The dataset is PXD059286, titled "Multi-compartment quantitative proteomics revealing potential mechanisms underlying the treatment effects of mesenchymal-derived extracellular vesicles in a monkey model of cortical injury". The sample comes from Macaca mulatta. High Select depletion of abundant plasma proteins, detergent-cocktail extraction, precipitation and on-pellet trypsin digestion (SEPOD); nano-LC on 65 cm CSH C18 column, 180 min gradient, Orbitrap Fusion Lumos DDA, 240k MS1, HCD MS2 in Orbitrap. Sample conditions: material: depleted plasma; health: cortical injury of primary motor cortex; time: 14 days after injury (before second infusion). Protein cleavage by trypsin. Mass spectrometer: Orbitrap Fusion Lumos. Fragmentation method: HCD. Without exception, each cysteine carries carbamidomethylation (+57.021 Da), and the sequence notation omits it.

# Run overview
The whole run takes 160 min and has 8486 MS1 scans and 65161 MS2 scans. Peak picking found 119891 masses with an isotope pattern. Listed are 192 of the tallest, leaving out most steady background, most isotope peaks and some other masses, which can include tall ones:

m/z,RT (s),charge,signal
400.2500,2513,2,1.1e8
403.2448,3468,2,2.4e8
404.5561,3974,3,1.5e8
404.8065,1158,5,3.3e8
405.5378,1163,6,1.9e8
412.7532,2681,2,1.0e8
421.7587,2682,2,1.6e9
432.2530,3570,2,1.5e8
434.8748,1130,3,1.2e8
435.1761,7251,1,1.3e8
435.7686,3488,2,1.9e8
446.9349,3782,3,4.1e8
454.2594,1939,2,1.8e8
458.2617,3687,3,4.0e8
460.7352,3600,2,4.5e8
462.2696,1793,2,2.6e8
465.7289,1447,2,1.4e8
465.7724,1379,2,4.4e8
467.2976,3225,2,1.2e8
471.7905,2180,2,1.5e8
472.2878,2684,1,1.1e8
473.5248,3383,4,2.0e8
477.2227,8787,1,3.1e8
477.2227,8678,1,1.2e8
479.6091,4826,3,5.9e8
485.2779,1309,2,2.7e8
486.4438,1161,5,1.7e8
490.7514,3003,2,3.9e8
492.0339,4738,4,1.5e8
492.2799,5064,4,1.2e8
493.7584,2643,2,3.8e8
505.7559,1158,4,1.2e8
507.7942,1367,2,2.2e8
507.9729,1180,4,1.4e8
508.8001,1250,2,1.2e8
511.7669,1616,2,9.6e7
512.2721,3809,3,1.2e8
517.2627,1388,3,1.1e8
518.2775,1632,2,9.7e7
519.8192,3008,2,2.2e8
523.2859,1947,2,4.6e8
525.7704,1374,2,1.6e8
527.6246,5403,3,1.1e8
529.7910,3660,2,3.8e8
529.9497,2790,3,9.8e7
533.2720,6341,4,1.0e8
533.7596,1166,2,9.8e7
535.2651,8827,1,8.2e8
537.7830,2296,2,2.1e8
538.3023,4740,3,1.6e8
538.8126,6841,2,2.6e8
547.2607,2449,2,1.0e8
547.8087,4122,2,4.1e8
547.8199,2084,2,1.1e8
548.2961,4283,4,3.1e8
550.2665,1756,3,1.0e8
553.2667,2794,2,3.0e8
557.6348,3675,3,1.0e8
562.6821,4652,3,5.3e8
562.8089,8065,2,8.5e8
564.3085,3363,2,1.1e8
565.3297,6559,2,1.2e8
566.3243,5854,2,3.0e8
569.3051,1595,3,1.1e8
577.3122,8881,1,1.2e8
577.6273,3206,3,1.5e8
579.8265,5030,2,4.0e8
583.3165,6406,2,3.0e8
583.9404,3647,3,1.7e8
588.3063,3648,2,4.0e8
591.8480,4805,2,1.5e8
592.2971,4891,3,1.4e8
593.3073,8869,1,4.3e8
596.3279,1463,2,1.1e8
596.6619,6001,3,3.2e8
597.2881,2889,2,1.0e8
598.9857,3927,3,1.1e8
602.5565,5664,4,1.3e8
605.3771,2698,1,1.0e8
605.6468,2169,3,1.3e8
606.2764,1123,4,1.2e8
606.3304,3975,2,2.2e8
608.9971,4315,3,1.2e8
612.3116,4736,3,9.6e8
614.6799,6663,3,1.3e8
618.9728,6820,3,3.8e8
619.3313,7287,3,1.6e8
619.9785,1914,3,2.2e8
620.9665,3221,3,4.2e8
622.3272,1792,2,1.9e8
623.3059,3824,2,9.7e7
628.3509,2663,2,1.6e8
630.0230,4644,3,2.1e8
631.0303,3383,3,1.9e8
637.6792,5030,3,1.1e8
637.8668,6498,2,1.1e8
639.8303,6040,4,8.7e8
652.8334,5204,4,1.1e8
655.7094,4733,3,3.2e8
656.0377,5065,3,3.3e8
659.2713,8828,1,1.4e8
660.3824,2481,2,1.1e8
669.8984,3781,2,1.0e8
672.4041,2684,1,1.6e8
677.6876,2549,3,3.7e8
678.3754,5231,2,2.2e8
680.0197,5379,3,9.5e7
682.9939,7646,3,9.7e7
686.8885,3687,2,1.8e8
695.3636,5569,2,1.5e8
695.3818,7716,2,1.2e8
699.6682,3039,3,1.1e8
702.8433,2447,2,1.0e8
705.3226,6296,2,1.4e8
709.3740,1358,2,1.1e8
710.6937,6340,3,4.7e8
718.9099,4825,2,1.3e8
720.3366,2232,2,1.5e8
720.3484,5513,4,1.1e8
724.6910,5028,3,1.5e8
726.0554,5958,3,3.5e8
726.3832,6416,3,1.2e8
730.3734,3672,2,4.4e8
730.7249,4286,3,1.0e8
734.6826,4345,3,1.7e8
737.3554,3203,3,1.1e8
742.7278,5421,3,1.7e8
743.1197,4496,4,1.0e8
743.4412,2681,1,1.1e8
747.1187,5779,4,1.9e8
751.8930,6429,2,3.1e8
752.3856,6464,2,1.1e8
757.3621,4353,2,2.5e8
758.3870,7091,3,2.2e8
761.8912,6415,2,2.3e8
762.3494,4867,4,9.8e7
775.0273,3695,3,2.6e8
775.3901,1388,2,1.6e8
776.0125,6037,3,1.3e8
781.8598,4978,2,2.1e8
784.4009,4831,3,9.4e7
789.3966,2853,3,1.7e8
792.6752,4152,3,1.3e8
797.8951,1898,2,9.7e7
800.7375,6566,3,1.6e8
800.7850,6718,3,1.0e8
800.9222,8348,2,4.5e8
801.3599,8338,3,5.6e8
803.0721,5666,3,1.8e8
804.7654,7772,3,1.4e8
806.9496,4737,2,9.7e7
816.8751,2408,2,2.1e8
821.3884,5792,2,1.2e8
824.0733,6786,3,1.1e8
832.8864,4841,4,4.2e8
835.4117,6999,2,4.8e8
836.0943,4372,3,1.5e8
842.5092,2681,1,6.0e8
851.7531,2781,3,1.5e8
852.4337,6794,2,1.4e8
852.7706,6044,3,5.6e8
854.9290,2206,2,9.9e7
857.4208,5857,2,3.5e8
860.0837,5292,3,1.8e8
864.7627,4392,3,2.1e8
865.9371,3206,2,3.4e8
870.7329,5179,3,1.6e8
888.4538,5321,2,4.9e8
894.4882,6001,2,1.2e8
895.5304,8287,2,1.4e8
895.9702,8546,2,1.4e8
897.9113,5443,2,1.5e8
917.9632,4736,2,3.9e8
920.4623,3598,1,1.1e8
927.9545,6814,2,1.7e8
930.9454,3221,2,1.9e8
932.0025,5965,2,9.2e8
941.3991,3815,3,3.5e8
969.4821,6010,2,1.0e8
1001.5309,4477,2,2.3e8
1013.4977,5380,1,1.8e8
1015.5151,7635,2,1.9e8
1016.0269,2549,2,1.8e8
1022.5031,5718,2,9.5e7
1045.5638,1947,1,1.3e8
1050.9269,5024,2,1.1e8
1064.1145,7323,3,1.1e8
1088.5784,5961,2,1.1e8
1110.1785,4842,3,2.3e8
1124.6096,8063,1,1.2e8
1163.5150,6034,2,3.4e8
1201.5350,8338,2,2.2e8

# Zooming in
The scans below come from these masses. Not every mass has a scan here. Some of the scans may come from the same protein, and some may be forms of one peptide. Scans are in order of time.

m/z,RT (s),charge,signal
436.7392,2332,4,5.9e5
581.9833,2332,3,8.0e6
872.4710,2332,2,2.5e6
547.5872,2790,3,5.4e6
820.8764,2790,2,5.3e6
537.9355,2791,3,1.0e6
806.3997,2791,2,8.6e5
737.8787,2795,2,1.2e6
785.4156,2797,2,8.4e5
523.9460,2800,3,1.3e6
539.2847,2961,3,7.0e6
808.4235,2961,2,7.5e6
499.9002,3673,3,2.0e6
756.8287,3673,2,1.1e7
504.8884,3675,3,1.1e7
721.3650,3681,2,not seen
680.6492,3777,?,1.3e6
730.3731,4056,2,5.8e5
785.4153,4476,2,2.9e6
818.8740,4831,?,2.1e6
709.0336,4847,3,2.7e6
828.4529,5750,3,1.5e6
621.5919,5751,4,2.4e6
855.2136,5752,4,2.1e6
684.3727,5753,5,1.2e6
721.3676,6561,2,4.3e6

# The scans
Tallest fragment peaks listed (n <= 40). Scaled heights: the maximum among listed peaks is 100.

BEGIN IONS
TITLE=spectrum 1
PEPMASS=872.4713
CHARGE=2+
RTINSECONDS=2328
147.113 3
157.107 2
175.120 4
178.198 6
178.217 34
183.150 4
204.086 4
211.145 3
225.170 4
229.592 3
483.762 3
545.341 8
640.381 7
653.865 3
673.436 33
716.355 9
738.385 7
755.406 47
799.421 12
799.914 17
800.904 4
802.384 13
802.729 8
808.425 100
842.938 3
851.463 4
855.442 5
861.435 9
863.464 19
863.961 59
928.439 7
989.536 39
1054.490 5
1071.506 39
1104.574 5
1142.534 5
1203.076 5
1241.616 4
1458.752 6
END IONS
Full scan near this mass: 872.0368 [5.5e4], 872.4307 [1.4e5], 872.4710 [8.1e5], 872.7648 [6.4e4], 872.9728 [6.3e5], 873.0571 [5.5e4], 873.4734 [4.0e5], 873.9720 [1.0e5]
Fragment annotation: y1 at 147.113 | y6 at 673.436 | y10 at 989.536 | y11 at 1104.574 | b5 at 640.381 | b6 at 755.406 | b10 at 1071.506 | b11 at 1142.534 | b12 at 1241.616 | b15^2 at 799.421 | b6-NH3 at 738.385 | b10-NH3 at 1054.490 | precursor-H2O^2 at 863.464 | precursor-NH3^2 at 863.961
First choice: RIQIEDGSGDAVLSRK - 90%

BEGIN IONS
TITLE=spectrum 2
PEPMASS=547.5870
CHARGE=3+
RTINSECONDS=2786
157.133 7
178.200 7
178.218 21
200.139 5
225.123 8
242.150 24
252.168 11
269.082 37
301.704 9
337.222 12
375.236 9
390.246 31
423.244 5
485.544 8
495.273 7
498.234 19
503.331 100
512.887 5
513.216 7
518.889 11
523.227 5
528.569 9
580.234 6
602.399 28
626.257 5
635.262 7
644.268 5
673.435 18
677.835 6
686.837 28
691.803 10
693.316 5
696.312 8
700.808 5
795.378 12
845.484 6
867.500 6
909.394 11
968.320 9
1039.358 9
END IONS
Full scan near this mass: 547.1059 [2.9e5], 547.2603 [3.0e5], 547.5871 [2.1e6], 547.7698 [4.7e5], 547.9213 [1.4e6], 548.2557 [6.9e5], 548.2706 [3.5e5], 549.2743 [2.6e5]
Against scan 1, the neutral mass is about 103.19 Da lighter. Recurring here: scan 1's y6. Shifted by that mass: that scan's b10 to 968.320 (b9 here), b11 to 1039.358 (b10 here).
Fragment annotation: y3 at 390.246 | y4 at 503.331 | y4^2 at 252.168 | y5 at 602.399 | y5^2 at 301.704 | y6 at 673.435 | y6^2 at 337.222 | y8 at 845.484 | y8^2 at 423.244 | y10^2 at 495.273 | b2 at 242.150 | b9 at 968.320 | b10 at 1039.358 | b2-NH3 at 225.123
First choice: IQIEDGSGDAVLSRK and an iron(III) ion in place of three protons (+52.911 Da), position not fixed by the fragments - 90%

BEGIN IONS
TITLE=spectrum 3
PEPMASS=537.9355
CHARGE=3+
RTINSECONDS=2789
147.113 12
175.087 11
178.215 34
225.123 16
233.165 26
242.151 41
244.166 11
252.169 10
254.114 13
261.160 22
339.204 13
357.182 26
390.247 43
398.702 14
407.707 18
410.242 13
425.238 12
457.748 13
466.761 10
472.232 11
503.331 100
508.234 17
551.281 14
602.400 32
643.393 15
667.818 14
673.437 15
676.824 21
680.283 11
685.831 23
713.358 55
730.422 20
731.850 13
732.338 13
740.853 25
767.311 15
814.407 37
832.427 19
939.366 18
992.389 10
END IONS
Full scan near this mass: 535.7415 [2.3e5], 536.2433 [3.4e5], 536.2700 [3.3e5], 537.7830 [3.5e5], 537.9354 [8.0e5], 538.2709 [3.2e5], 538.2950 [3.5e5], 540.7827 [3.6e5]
Relative to scan 2, the neutral mass is about 28.95 Da lighter. The peaks in common include scan 2's b2, y3, y4, y4^2, y5 and y6. Shifted by that mass: that scan's b9 to 939.366.
Fragment annotation: y1 at 147.113 | y3 at 390.247 | y4 at 503.331 | y4^2 at 252.169 | y5 at 602.400 | y6 at 673.437 | y9^2 at 466.761 | y13^2 at 685.831 | b2 at 242.151 | b4 at 508.234 | b6 at 680.283 | b7 at 767.311 | b9 at 939.366 | y13-H2O^2 at 676.824 | y14-H2O^2 at 740.853 | b2-NH3 at 225.123 | b10-H2O at 992.389
First choice: IQIEDGSGDAVLSRK plus an aluminium ion in place of three protons (+23.958 Da), site not determined - 90%

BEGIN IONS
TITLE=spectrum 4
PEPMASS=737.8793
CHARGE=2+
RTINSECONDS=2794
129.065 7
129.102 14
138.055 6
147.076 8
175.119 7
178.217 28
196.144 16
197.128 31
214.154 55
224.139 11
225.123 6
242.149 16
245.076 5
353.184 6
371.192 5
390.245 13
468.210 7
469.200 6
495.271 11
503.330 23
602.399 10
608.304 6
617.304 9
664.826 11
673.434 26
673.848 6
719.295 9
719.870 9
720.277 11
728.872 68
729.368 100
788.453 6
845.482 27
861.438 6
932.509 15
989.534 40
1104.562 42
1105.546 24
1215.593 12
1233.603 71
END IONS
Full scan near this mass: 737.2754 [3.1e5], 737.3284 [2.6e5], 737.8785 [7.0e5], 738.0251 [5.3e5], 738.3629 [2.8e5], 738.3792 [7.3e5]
Relative to scan 1, the neutral mass is about 269.18 Da lighter. Shared peaks include that scan's y6, y10 and y11. Shifted by that mass, divided by the ion's charge: that scan's b5 to 371.192 (b3 here), b15^2 to 664.826 (b13^2 here).
Fragment annotation: y3 at 390.245 | y4 at 503.330 | y5 at 602.399 | y6 at 673.434 | y7 at 788.453 | y8 at 845.482 | y9 at 932.509 | y10 at 989.534 | y10^2 at 495.271 | y11 at 1104.562 | y12 at 1233.603 | y12^2 at 617.304 | y13^2 at 673.848 | b2 at 242.149 | b3 at 371.192 | b13^2 at 664.826 | y1-H2O at 129.102 | y12-H2O at 1215.593 | y12-H2O^2 at 608.304 | b2-H2O at 224.139 | b2-NH3 at 225.123 | b3-H2O at 353.184 | b4-H2O at 468.210 | a2 at 214.154 | precursor-H2O^2 at 728.872 | precursor-NH3^2 at 729.368 | int. ED at 245.076
First choice: QIEDGSGDAVLSRK - 99%

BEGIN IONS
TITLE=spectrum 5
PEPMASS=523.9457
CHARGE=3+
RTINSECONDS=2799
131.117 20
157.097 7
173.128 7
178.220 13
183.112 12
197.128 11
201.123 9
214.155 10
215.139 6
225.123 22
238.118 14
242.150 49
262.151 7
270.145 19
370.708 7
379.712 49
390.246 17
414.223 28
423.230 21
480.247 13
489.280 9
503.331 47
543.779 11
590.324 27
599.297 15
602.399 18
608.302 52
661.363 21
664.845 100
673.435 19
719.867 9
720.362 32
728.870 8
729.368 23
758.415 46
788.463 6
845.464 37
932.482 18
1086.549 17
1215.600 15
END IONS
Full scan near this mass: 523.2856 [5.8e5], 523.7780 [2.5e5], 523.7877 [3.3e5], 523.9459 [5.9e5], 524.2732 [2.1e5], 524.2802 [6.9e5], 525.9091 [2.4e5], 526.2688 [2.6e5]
Fragment annotation: y3 at 390.246 | y4 at 503.331 | y5 at 602.399 | y6 at 673.435 | y7 at 788.463 | y11 at 1086.549 | y11^2 at 543.779 | y12 at 1215.600 | y12^2 at 608.302 | y13^2 at 664.845 | y14^2 at 728.870 | b2 at 242.150 | y12-H2O^2 at 599.297 | y14-H2O^2 at 719.867 | y14-NH3^2 at 720.362 | b2-NH3 at 225.123 | a2 at 214.155 | int. LS-CO at 173.128 | int. LS-H2O at 183.112 | int. LS at 201.123
First choice: IQIED[-18.0106]GSGDAVLSRK - 45% or IQIEDGS[-18.0106]GDAVLSRK - 40%

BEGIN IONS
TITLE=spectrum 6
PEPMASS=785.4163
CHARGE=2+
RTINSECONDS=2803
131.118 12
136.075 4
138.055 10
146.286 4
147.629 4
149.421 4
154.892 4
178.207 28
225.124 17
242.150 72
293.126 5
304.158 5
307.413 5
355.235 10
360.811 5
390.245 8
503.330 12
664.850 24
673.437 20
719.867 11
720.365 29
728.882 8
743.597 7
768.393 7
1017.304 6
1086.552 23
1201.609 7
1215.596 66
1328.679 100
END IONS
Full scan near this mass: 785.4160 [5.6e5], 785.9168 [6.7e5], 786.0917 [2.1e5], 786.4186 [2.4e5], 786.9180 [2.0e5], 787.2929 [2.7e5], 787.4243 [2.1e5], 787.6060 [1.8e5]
Fragment annotation: y3 at 390.245 | y4 at 503.330 | y6 at 673.437 | y11 at 1086.552 | y12 at 1215.596 | y13 at 1328.679 | y13^2 at 664.850 | y14^2 at 728.882 | b2 at 242.150 | b3 at 355.235 | y14-H2O^2 at 719.867 | y14-NH3^2 at 720.365 | b2-NH3 at 225.124
First choice: IQIED[-18.0106]GSGDAVLSRK - 35% or IQIEDGSGD[-18.0106]AVLSRK - 30% or IQIEDGS[-18.0106]GDAVLSRK - 25%

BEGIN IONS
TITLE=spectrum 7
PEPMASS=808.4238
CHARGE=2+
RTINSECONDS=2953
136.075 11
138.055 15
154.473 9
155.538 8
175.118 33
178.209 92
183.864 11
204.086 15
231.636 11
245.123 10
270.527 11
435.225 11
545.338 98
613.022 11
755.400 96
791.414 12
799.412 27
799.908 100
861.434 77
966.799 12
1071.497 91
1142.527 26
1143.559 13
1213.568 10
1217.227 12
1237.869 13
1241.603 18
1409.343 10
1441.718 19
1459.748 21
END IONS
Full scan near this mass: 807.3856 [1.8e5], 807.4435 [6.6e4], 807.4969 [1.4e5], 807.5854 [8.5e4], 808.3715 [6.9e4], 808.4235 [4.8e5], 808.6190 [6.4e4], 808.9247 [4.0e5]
Compared with scan 1, the neutral mass is about 128.10 Da lighter. The peaks in common include that scan's b6, b10, b11 and b12. Shifted by that mass: that scan's y6 to 545.338 (y5 here), y10 to 861.434 (y9 here).
Fragment annotation: y1 at 175.118 | y5 at 545.338 | y9 at 861.434 | y14 at 1459.748 | b6 at 755.400 | b10 at 1071.497 | b11 at 1142.527 | b12 at 1241.603 | b14 at 1441.718 | y2-NH3 at 245.123 | precursor-H2O^2 at 799.412 | precursor-NH3^2 at 799.908
First choice: RIQIEDGSGDAVLSR - 90%

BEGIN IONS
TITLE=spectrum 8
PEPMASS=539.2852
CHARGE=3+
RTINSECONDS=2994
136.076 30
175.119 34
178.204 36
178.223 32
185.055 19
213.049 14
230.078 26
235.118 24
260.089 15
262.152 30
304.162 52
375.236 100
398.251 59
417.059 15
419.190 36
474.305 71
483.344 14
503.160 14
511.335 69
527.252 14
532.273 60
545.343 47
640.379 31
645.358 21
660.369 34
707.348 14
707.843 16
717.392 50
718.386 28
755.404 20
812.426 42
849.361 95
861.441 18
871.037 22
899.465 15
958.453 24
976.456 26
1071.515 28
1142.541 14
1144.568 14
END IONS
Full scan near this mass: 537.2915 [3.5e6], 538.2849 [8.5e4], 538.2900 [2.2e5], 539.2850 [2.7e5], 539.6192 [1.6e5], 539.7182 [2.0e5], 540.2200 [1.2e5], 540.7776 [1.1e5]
The same neutral mass as scan 7, in a different charge state. The peaks in common include that scan's b6, b10, b11, y1, y5 and y9.
Fragment annotation: y1 at 175.119 | y2 at 262.152 | y3 at 375.236 | y4 at 474.305 | y5 at 545.343 | y6 at 660.369 | y7 at 717.392 | y9 at 861.441 | y10 at 976.456 | b3 at 398.251 | b4 at 511.335 | b5 at 640.379 | b6 at 755.404 | b7 at 812.426 | b8 at 899.465 | b10 at 1071.515 | b11 at 1142.541 | y10-H2O at 958.453 | b10-H2O^2 at 527.252 | a4 at 483.344 | int. DGS at 260.089
First choice: RIQIEDGSGDAVLSR - 99%

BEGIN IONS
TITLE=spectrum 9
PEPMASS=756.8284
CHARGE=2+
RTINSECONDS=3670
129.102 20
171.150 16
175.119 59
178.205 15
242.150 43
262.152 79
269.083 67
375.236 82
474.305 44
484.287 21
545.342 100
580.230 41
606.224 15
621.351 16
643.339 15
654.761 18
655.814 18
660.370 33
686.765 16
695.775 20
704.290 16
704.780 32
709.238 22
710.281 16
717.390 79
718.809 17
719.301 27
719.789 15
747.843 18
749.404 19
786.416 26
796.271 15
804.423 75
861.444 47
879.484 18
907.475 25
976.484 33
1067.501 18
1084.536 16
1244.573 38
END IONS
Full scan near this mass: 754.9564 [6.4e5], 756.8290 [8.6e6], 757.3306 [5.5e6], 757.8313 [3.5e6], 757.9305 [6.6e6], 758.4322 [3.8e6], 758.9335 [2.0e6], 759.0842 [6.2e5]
Relative to scan 2, the neutral mass is about 128.10 Da lighter. Recurring here: scan 2's b2. Moved by the same mass: scan 2's y3 to 262.152 (y2 here), y4 to 375.236 (y3 here), y5 to 474.305 (y4 here), y6 to 545.342 (y5 here), y8 to 717.390 (y7 here).
Fragment annotation: y1 at 175.119 | y2 at 262.152 | y3 at 375.236 | y4 at 474.305 | y5 at 545.342 | y6 at 660.370 | y7 at 717.390 | y8 at 804.423 | y9 at 861.444 | b2 at 242.150 | b6 at 709.238 | b7 at 796.271 | y6-NH3 at 643.339 | y8-H2O at 786.416
First choice: IQIEDGSGDAVLSR + an iron(III) ion in place of three protons (+52.911 Da) (site open) - 90%

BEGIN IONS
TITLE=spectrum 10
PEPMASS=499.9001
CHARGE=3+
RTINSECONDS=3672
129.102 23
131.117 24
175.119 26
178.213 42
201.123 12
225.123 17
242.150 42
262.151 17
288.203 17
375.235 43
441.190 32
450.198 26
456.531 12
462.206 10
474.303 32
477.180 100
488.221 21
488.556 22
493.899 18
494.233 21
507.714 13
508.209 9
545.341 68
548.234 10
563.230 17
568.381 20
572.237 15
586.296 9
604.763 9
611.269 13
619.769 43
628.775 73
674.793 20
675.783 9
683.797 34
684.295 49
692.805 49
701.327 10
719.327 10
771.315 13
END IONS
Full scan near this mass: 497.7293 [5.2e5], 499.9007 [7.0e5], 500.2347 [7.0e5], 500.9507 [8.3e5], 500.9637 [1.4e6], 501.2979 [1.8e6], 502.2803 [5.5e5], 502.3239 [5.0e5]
Compared with scan 9, this peptide measures about 14.96 Da lighter. Shared peaks include scan 9's b2, y1, y2, y3, y4 and y5.
Fragment annotation: y1 at 175.119 | y2 at 262.151 | y3 at 375.235 | y4 at 474.303 | y5 at 545.341 | y9^2 at 450.198 | y10^2 at 507.714 | y11^2 at 572.237 | y12^2 at 628.775 | y13^2 at 692.805 | y13^3 at 462.206 | b2 at 242.150 | y9-H2O^2 at 441.190 | y11-H2O^2 at 563.230 | y12-H2O^2 at 619.769 | y13-H2O^2 at 683.797 | y13-NH3^2 at 684.295 | b2-NH3 at 225.123 | precursor-H2O^3 at 493.899 | int. LS at 201.123 | precursor-H2O^3 iso1 at 494.233
First choice: IQIEDGSGDAVLSR + a calcium ion in place of two protons (+37.947 Da) (site open) - 90%

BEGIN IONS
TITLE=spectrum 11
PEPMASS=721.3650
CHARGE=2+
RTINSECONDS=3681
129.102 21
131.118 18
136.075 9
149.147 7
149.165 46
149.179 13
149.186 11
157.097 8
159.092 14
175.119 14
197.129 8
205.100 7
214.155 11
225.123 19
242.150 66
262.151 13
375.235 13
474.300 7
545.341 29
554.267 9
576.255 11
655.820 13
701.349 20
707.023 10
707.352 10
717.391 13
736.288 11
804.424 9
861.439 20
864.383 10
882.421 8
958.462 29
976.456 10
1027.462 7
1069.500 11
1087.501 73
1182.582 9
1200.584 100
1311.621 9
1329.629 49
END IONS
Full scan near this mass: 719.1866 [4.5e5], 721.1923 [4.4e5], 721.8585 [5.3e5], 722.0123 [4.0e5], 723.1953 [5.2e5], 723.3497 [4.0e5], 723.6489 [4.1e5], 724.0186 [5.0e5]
Compared with scan 10, the neutral mass is about 55.96 Da lighter. The peaks in common include that scan's b2, y1, y2, y3, y4 and y5.
Fragment annotation: y1 at 175.119 | y2 at 262.151 | y3 at 375.235 | y4 at 474.300 | y5 at 545.341 | y7 at 717.391 | y8 at 804.424 | y9 at 861.439 | y10 at 958.462 | y11 at 1087.501 | y12 at 1200.584 | b2 at 242.150 | y11-H2O at 1069.500 | y12-H2O at 1182.582 | y13-NH3 at 1311.621 | y13-H2O^2 at 655.820 | b2-NH3 at 225.123 | a2 at 214.155
First choice: IQIED[-18.0106]GSGDAVLSR - 85%

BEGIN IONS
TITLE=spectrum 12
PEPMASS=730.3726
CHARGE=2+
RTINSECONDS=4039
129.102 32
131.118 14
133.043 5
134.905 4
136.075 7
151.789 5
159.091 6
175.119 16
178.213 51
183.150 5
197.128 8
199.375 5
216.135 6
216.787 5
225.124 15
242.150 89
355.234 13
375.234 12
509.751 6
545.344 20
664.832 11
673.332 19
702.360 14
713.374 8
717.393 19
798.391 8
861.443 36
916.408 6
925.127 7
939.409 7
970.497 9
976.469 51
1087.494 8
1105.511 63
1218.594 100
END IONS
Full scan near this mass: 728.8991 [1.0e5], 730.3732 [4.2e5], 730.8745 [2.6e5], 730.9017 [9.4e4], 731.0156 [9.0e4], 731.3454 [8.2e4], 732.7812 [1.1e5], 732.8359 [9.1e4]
Compared with scan 11, the neutral mass is about 18.02 Da heavier. The peaks in common include scan 11's b2, y1, y3, y5, y7 and y9. Moved by the same mass: scan 11's y10 to 976.469, y11 to 1105.511, y12 to 1218.594.
Fragment annotation: y1 at 175.119 | y3 at 375.234 | y5 at 545.344 | y7 at 717.393 | y9 at 861.443 | y10 at 976.469 | y11 at 1105.511 | y12 at 1218.594 | b2 at 242.150 | b3 at 355.234 | y11-H2O at 1087.494 | y13-H2O^2 at 664.832 | b2-NH3 at 225.124
First choice: IQIEDGSGDAVLSR - 99%

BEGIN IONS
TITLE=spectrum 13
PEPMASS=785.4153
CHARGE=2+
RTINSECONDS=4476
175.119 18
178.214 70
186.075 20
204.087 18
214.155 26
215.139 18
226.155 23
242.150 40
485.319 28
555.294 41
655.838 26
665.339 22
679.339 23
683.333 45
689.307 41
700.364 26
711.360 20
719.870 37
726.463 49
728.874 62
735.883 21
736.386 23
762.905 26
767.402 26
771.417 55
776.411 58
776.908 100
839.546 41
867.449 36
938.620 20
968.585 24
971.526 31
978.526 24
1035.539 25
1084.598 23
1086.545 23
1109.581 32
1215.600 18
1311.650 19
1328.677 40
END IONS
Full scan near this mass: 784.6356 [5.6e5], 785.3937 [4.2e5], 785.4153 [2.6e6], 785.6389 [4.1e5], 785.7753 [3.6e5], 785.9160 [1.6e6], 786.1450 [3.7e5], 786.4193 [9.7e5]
Fragment annotation: y4 at 485.319 | y10 at 971.526 | y11 at 1086.545 | y12 at 1215.600 | y13 at 1328.677 | y14^2 at 728.874 | b2 at 242.150 | y13-NH3 at 1311.650 | y13-H2O^2 at 655.838 | y14-H2O^2 at 719.870 | a2 at 214.155 | precursor-H2O^2 at 776.411 | precursor-NH3^2 at 776.908
First choice: IQIEDGSGDAVLS[-18.0106]RK - 30%

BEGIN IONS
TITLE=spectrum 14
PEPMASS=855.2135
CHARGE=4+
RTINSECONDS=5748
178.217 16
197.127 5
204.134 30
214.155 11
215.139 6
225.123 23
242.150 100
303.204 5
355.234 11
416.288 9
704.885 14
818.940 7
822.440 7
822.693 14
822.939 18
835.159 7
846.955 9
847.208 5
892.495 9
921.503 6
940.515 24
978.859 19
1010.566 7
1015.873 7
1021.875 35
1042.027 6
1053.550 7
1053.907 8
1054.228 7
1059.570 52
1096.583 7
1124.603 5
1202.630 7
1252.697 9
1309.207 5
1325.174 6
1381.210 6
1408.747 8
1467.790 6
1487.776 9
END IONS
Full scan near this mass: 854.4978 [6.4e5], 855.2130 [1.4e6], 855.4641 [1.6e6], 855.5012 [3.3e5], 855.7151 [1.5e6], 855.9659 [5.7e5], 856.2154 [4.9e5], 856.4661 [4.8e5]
Fragment annotation: y2 at 204.134 | y3 at 303.204 | y4 at 416.288 | y9 at 1010.566 | y10 at 1124.603 | y13 at 1408.747 | y13^2 at 704.885 | y15^2 at 818.940 | y23^3 at 835.159 | y25^3 at 892.495 | y26^3 at 921.503 | y27^3 at 940.515 | y28^2 at 1467.790 | y28^3 at 978.859 | y29^3 at 1021.875 | y30^3 at 1059.570 | b2 at 242.150 | b3 at 355.234 | b2-NH3 at 225.123 | a2 at 214.155
First choice: IQIEDGSGDAVLSRKVLLDGVQNPRPEDLVGK - 90%

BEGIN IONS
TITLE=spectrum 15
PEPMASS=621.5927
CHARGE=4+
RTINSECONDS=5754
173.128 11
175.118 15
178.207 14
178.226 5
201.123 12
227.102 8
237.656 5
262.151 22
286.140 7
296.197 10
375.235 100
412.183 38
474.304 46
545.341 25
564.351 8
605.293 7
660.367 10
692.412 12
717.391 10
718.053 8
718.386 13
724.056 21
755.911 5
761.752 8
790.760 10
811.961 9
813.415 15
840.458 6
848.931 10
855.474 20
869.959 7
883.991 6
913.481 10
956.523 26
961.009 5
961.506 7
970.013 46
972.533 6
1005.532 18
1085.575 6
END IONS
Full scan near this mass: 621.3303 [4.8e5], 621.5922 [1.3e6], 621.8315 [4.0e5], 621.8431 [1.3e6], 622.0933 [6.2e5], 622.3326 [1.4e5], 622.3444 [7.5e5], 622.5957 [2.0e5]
Relative to scan 8, this peptide measures about 867.51 Da heavier. Shared peaks include scan 8's y1, y2, y3, y4, y5, y6 and y7.
Fragment annotation: y1 at 175.118 | y2 at 262.151 | y3 at 375.235 | y4 at 474.304 | y4^2 at 237.656 | y5 at 545.341 | y6 at 660.367 | y7 at 717.391 | y18^2 at 972.533 | y20^2 at 1085.575 | y20^3 at 724.056 | y21^3 at 761.752 | y22^3 at 790.760 | b2 at 201.123 | b14^2 at 811.961 | b16^2 at 883.991 | b18^2 at 970.013 | b19^2 at 1005.532 | b3-H2O at 296.197 | b18-H2O^2 at 961.009 | b18-NH3^2 at 961.506 | a2 at 173.128 | int. PE at 227.102 | int. DAV at 286.140
First choice: ISLPESLKRIQIEDGSGDAVLSR - 99%

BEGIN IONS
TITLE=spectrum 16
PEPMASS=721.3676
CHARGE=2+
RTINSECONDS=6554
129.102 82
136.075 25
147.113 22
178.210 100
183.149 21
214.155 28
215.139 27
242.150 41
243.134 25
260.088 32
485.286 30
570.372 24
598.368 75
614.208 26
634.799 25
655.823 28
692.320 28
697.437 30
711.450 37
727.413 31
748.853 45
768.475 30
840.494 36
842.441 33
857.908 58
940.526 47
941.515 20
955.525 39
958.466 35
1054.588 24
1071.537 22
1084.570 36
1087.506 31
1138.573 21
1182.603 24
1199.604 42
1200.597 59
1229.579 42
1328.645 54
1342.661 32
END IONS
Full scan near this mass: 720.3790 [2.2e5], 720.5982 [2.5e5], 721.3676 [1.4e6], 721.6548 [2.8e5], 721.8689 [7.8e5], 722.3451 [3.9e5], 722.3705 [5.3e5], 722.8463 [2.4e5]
Fragment annotation: y10 at 958.466 | y11 at 1087.506 | y12 at 1200.597 | y13 at 1328.645 | b2 at 242.150 | y13-H2O^2 at 655.823 | a2 at 214.155
First choice: IQIED[-18.0106]GSGDAVLSR - 10% or IQIEDGSGD[-18.0106]AVLSR - 10% or IQIEDGSGDAVLS[-18.0106]R - 10% or IQIEDGS[-18.0106]GDAVLSR - 10%

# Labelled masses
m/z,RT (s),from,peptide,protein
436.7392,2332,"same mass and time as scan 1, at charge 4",RIQIEDGSGDAVLSRK,Complement C3 (H9EXI6)
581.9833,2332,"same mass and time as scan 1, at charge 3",RIQIEDGSGDAVLSRK,Complement C3 (H9EXI6)
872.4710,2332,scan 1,RIQIEDGSGDAVLSRK,Complement C3 (H9EXI6)
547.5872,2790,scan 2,"IQIEDGSGDAVLSRK and an iron(III) ion in place of three protons (+52.911 Da), position not fixed by the fragments",Complement C3 (H9EXI6)
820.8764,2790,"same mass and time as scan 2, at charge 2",IQIEDGSGDAVLSRK with an iron(III) ion in place of three protons (+52.911 Da) (unlocalised),Complement C3 (H9EXI6)
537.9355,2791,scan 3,"IQIEDGSGDAVLSRK and an aluminium ion in place of three protons (+23.958 Da), position not fixed by the fragments",Complement C3 (H9EXI6)
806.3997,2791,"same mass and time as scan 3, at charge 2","IQIEDGSGDAVLSRK plus an aluminium ion in place of three protons (+23.958 Da), site not determined",Complement C3 (H9EXI6)
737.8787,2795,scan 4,QIEDGSGDAVLSRK,Complement C3 (H9EXI6)
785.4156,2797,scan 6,IQIED[-18.0106]GSGDAVLSRK (site uncertain),Complement C3 (H9EXI6)
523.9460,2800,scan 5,IQIED[-18.0106]GSGDAVLSRK (site uncertain),Complement C3 (H9EXI6)
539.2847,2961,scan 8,RIQIEDGSGDAVLSR,Complement C3 (H9EXI6)
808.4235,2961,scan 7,RIQIEDGSGDAVLSR,Complement C3 (H9EXI6)
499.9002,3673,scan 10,IQIEDGSGDAVLSR with a calcium ion in place of two protons (+37.947 Da) (unlocalised),Complement C3 (H9EXI6)
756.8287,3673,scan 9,"IQIEDGSGDAVLSR plus an iron(III) ion in place of three protons (+52.911 Da), site not determined",Complement C3 (H9EXI6)
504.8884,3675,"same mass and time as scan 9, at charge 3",IQIEDGSGDAVLSR + an iron(III) ion in place of three protons (+52.911 Da) (site open),Complement C3 (H9EXI6)
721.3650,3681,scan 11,IQIED[-18.0106]GSGDAVLSR,Complement C3 (H9EXI6)
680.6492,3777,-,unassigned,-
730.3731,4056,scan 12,IQIEDGSGDAVLSR,Complement C3 (H9EXI6)
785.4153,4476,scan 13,IQIEDGSGDAVLS[-18.0106]RK (only a guess),"Complement C3 (H9EXI6), if the peptide is right"
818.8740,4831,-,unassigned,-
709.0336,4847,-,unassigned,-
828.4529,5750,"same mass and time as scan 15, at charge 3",ISLPESLKRIQIEDGSGDAVLSR,Complement C3 (H9EXI6)
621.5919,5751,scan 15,ISLPESLKRIQIEDGSGDAVLSR,Complement C3 (H9EXI6)
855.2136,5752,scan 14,IQIEDGSGDAVLSRKVLLDGVQNPRPEDLVGK,Complement C3 (H9EXI6)
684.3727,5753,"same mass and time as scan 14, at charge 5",IQIEDGSGDAVLSRKVLLDGVQNPRPEDLVGK,Complement C3 (H9EXI6)
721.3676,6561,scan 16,IQIED[-18.0106]GSGDAVLSR (only a guess),"Complement C3 (H9EXI6), if the peptide is right"

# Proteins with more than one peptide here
- Scans 1, 2, 3, 4, 5, 6, 7, 8, 9, 10, 11, 12, 14 and 15: 7 peptides of Complement C3 (C3, H9EXI6). These scans cover residues 282-322 of its 1663 residues. Scans 13 and 16 may belong here too.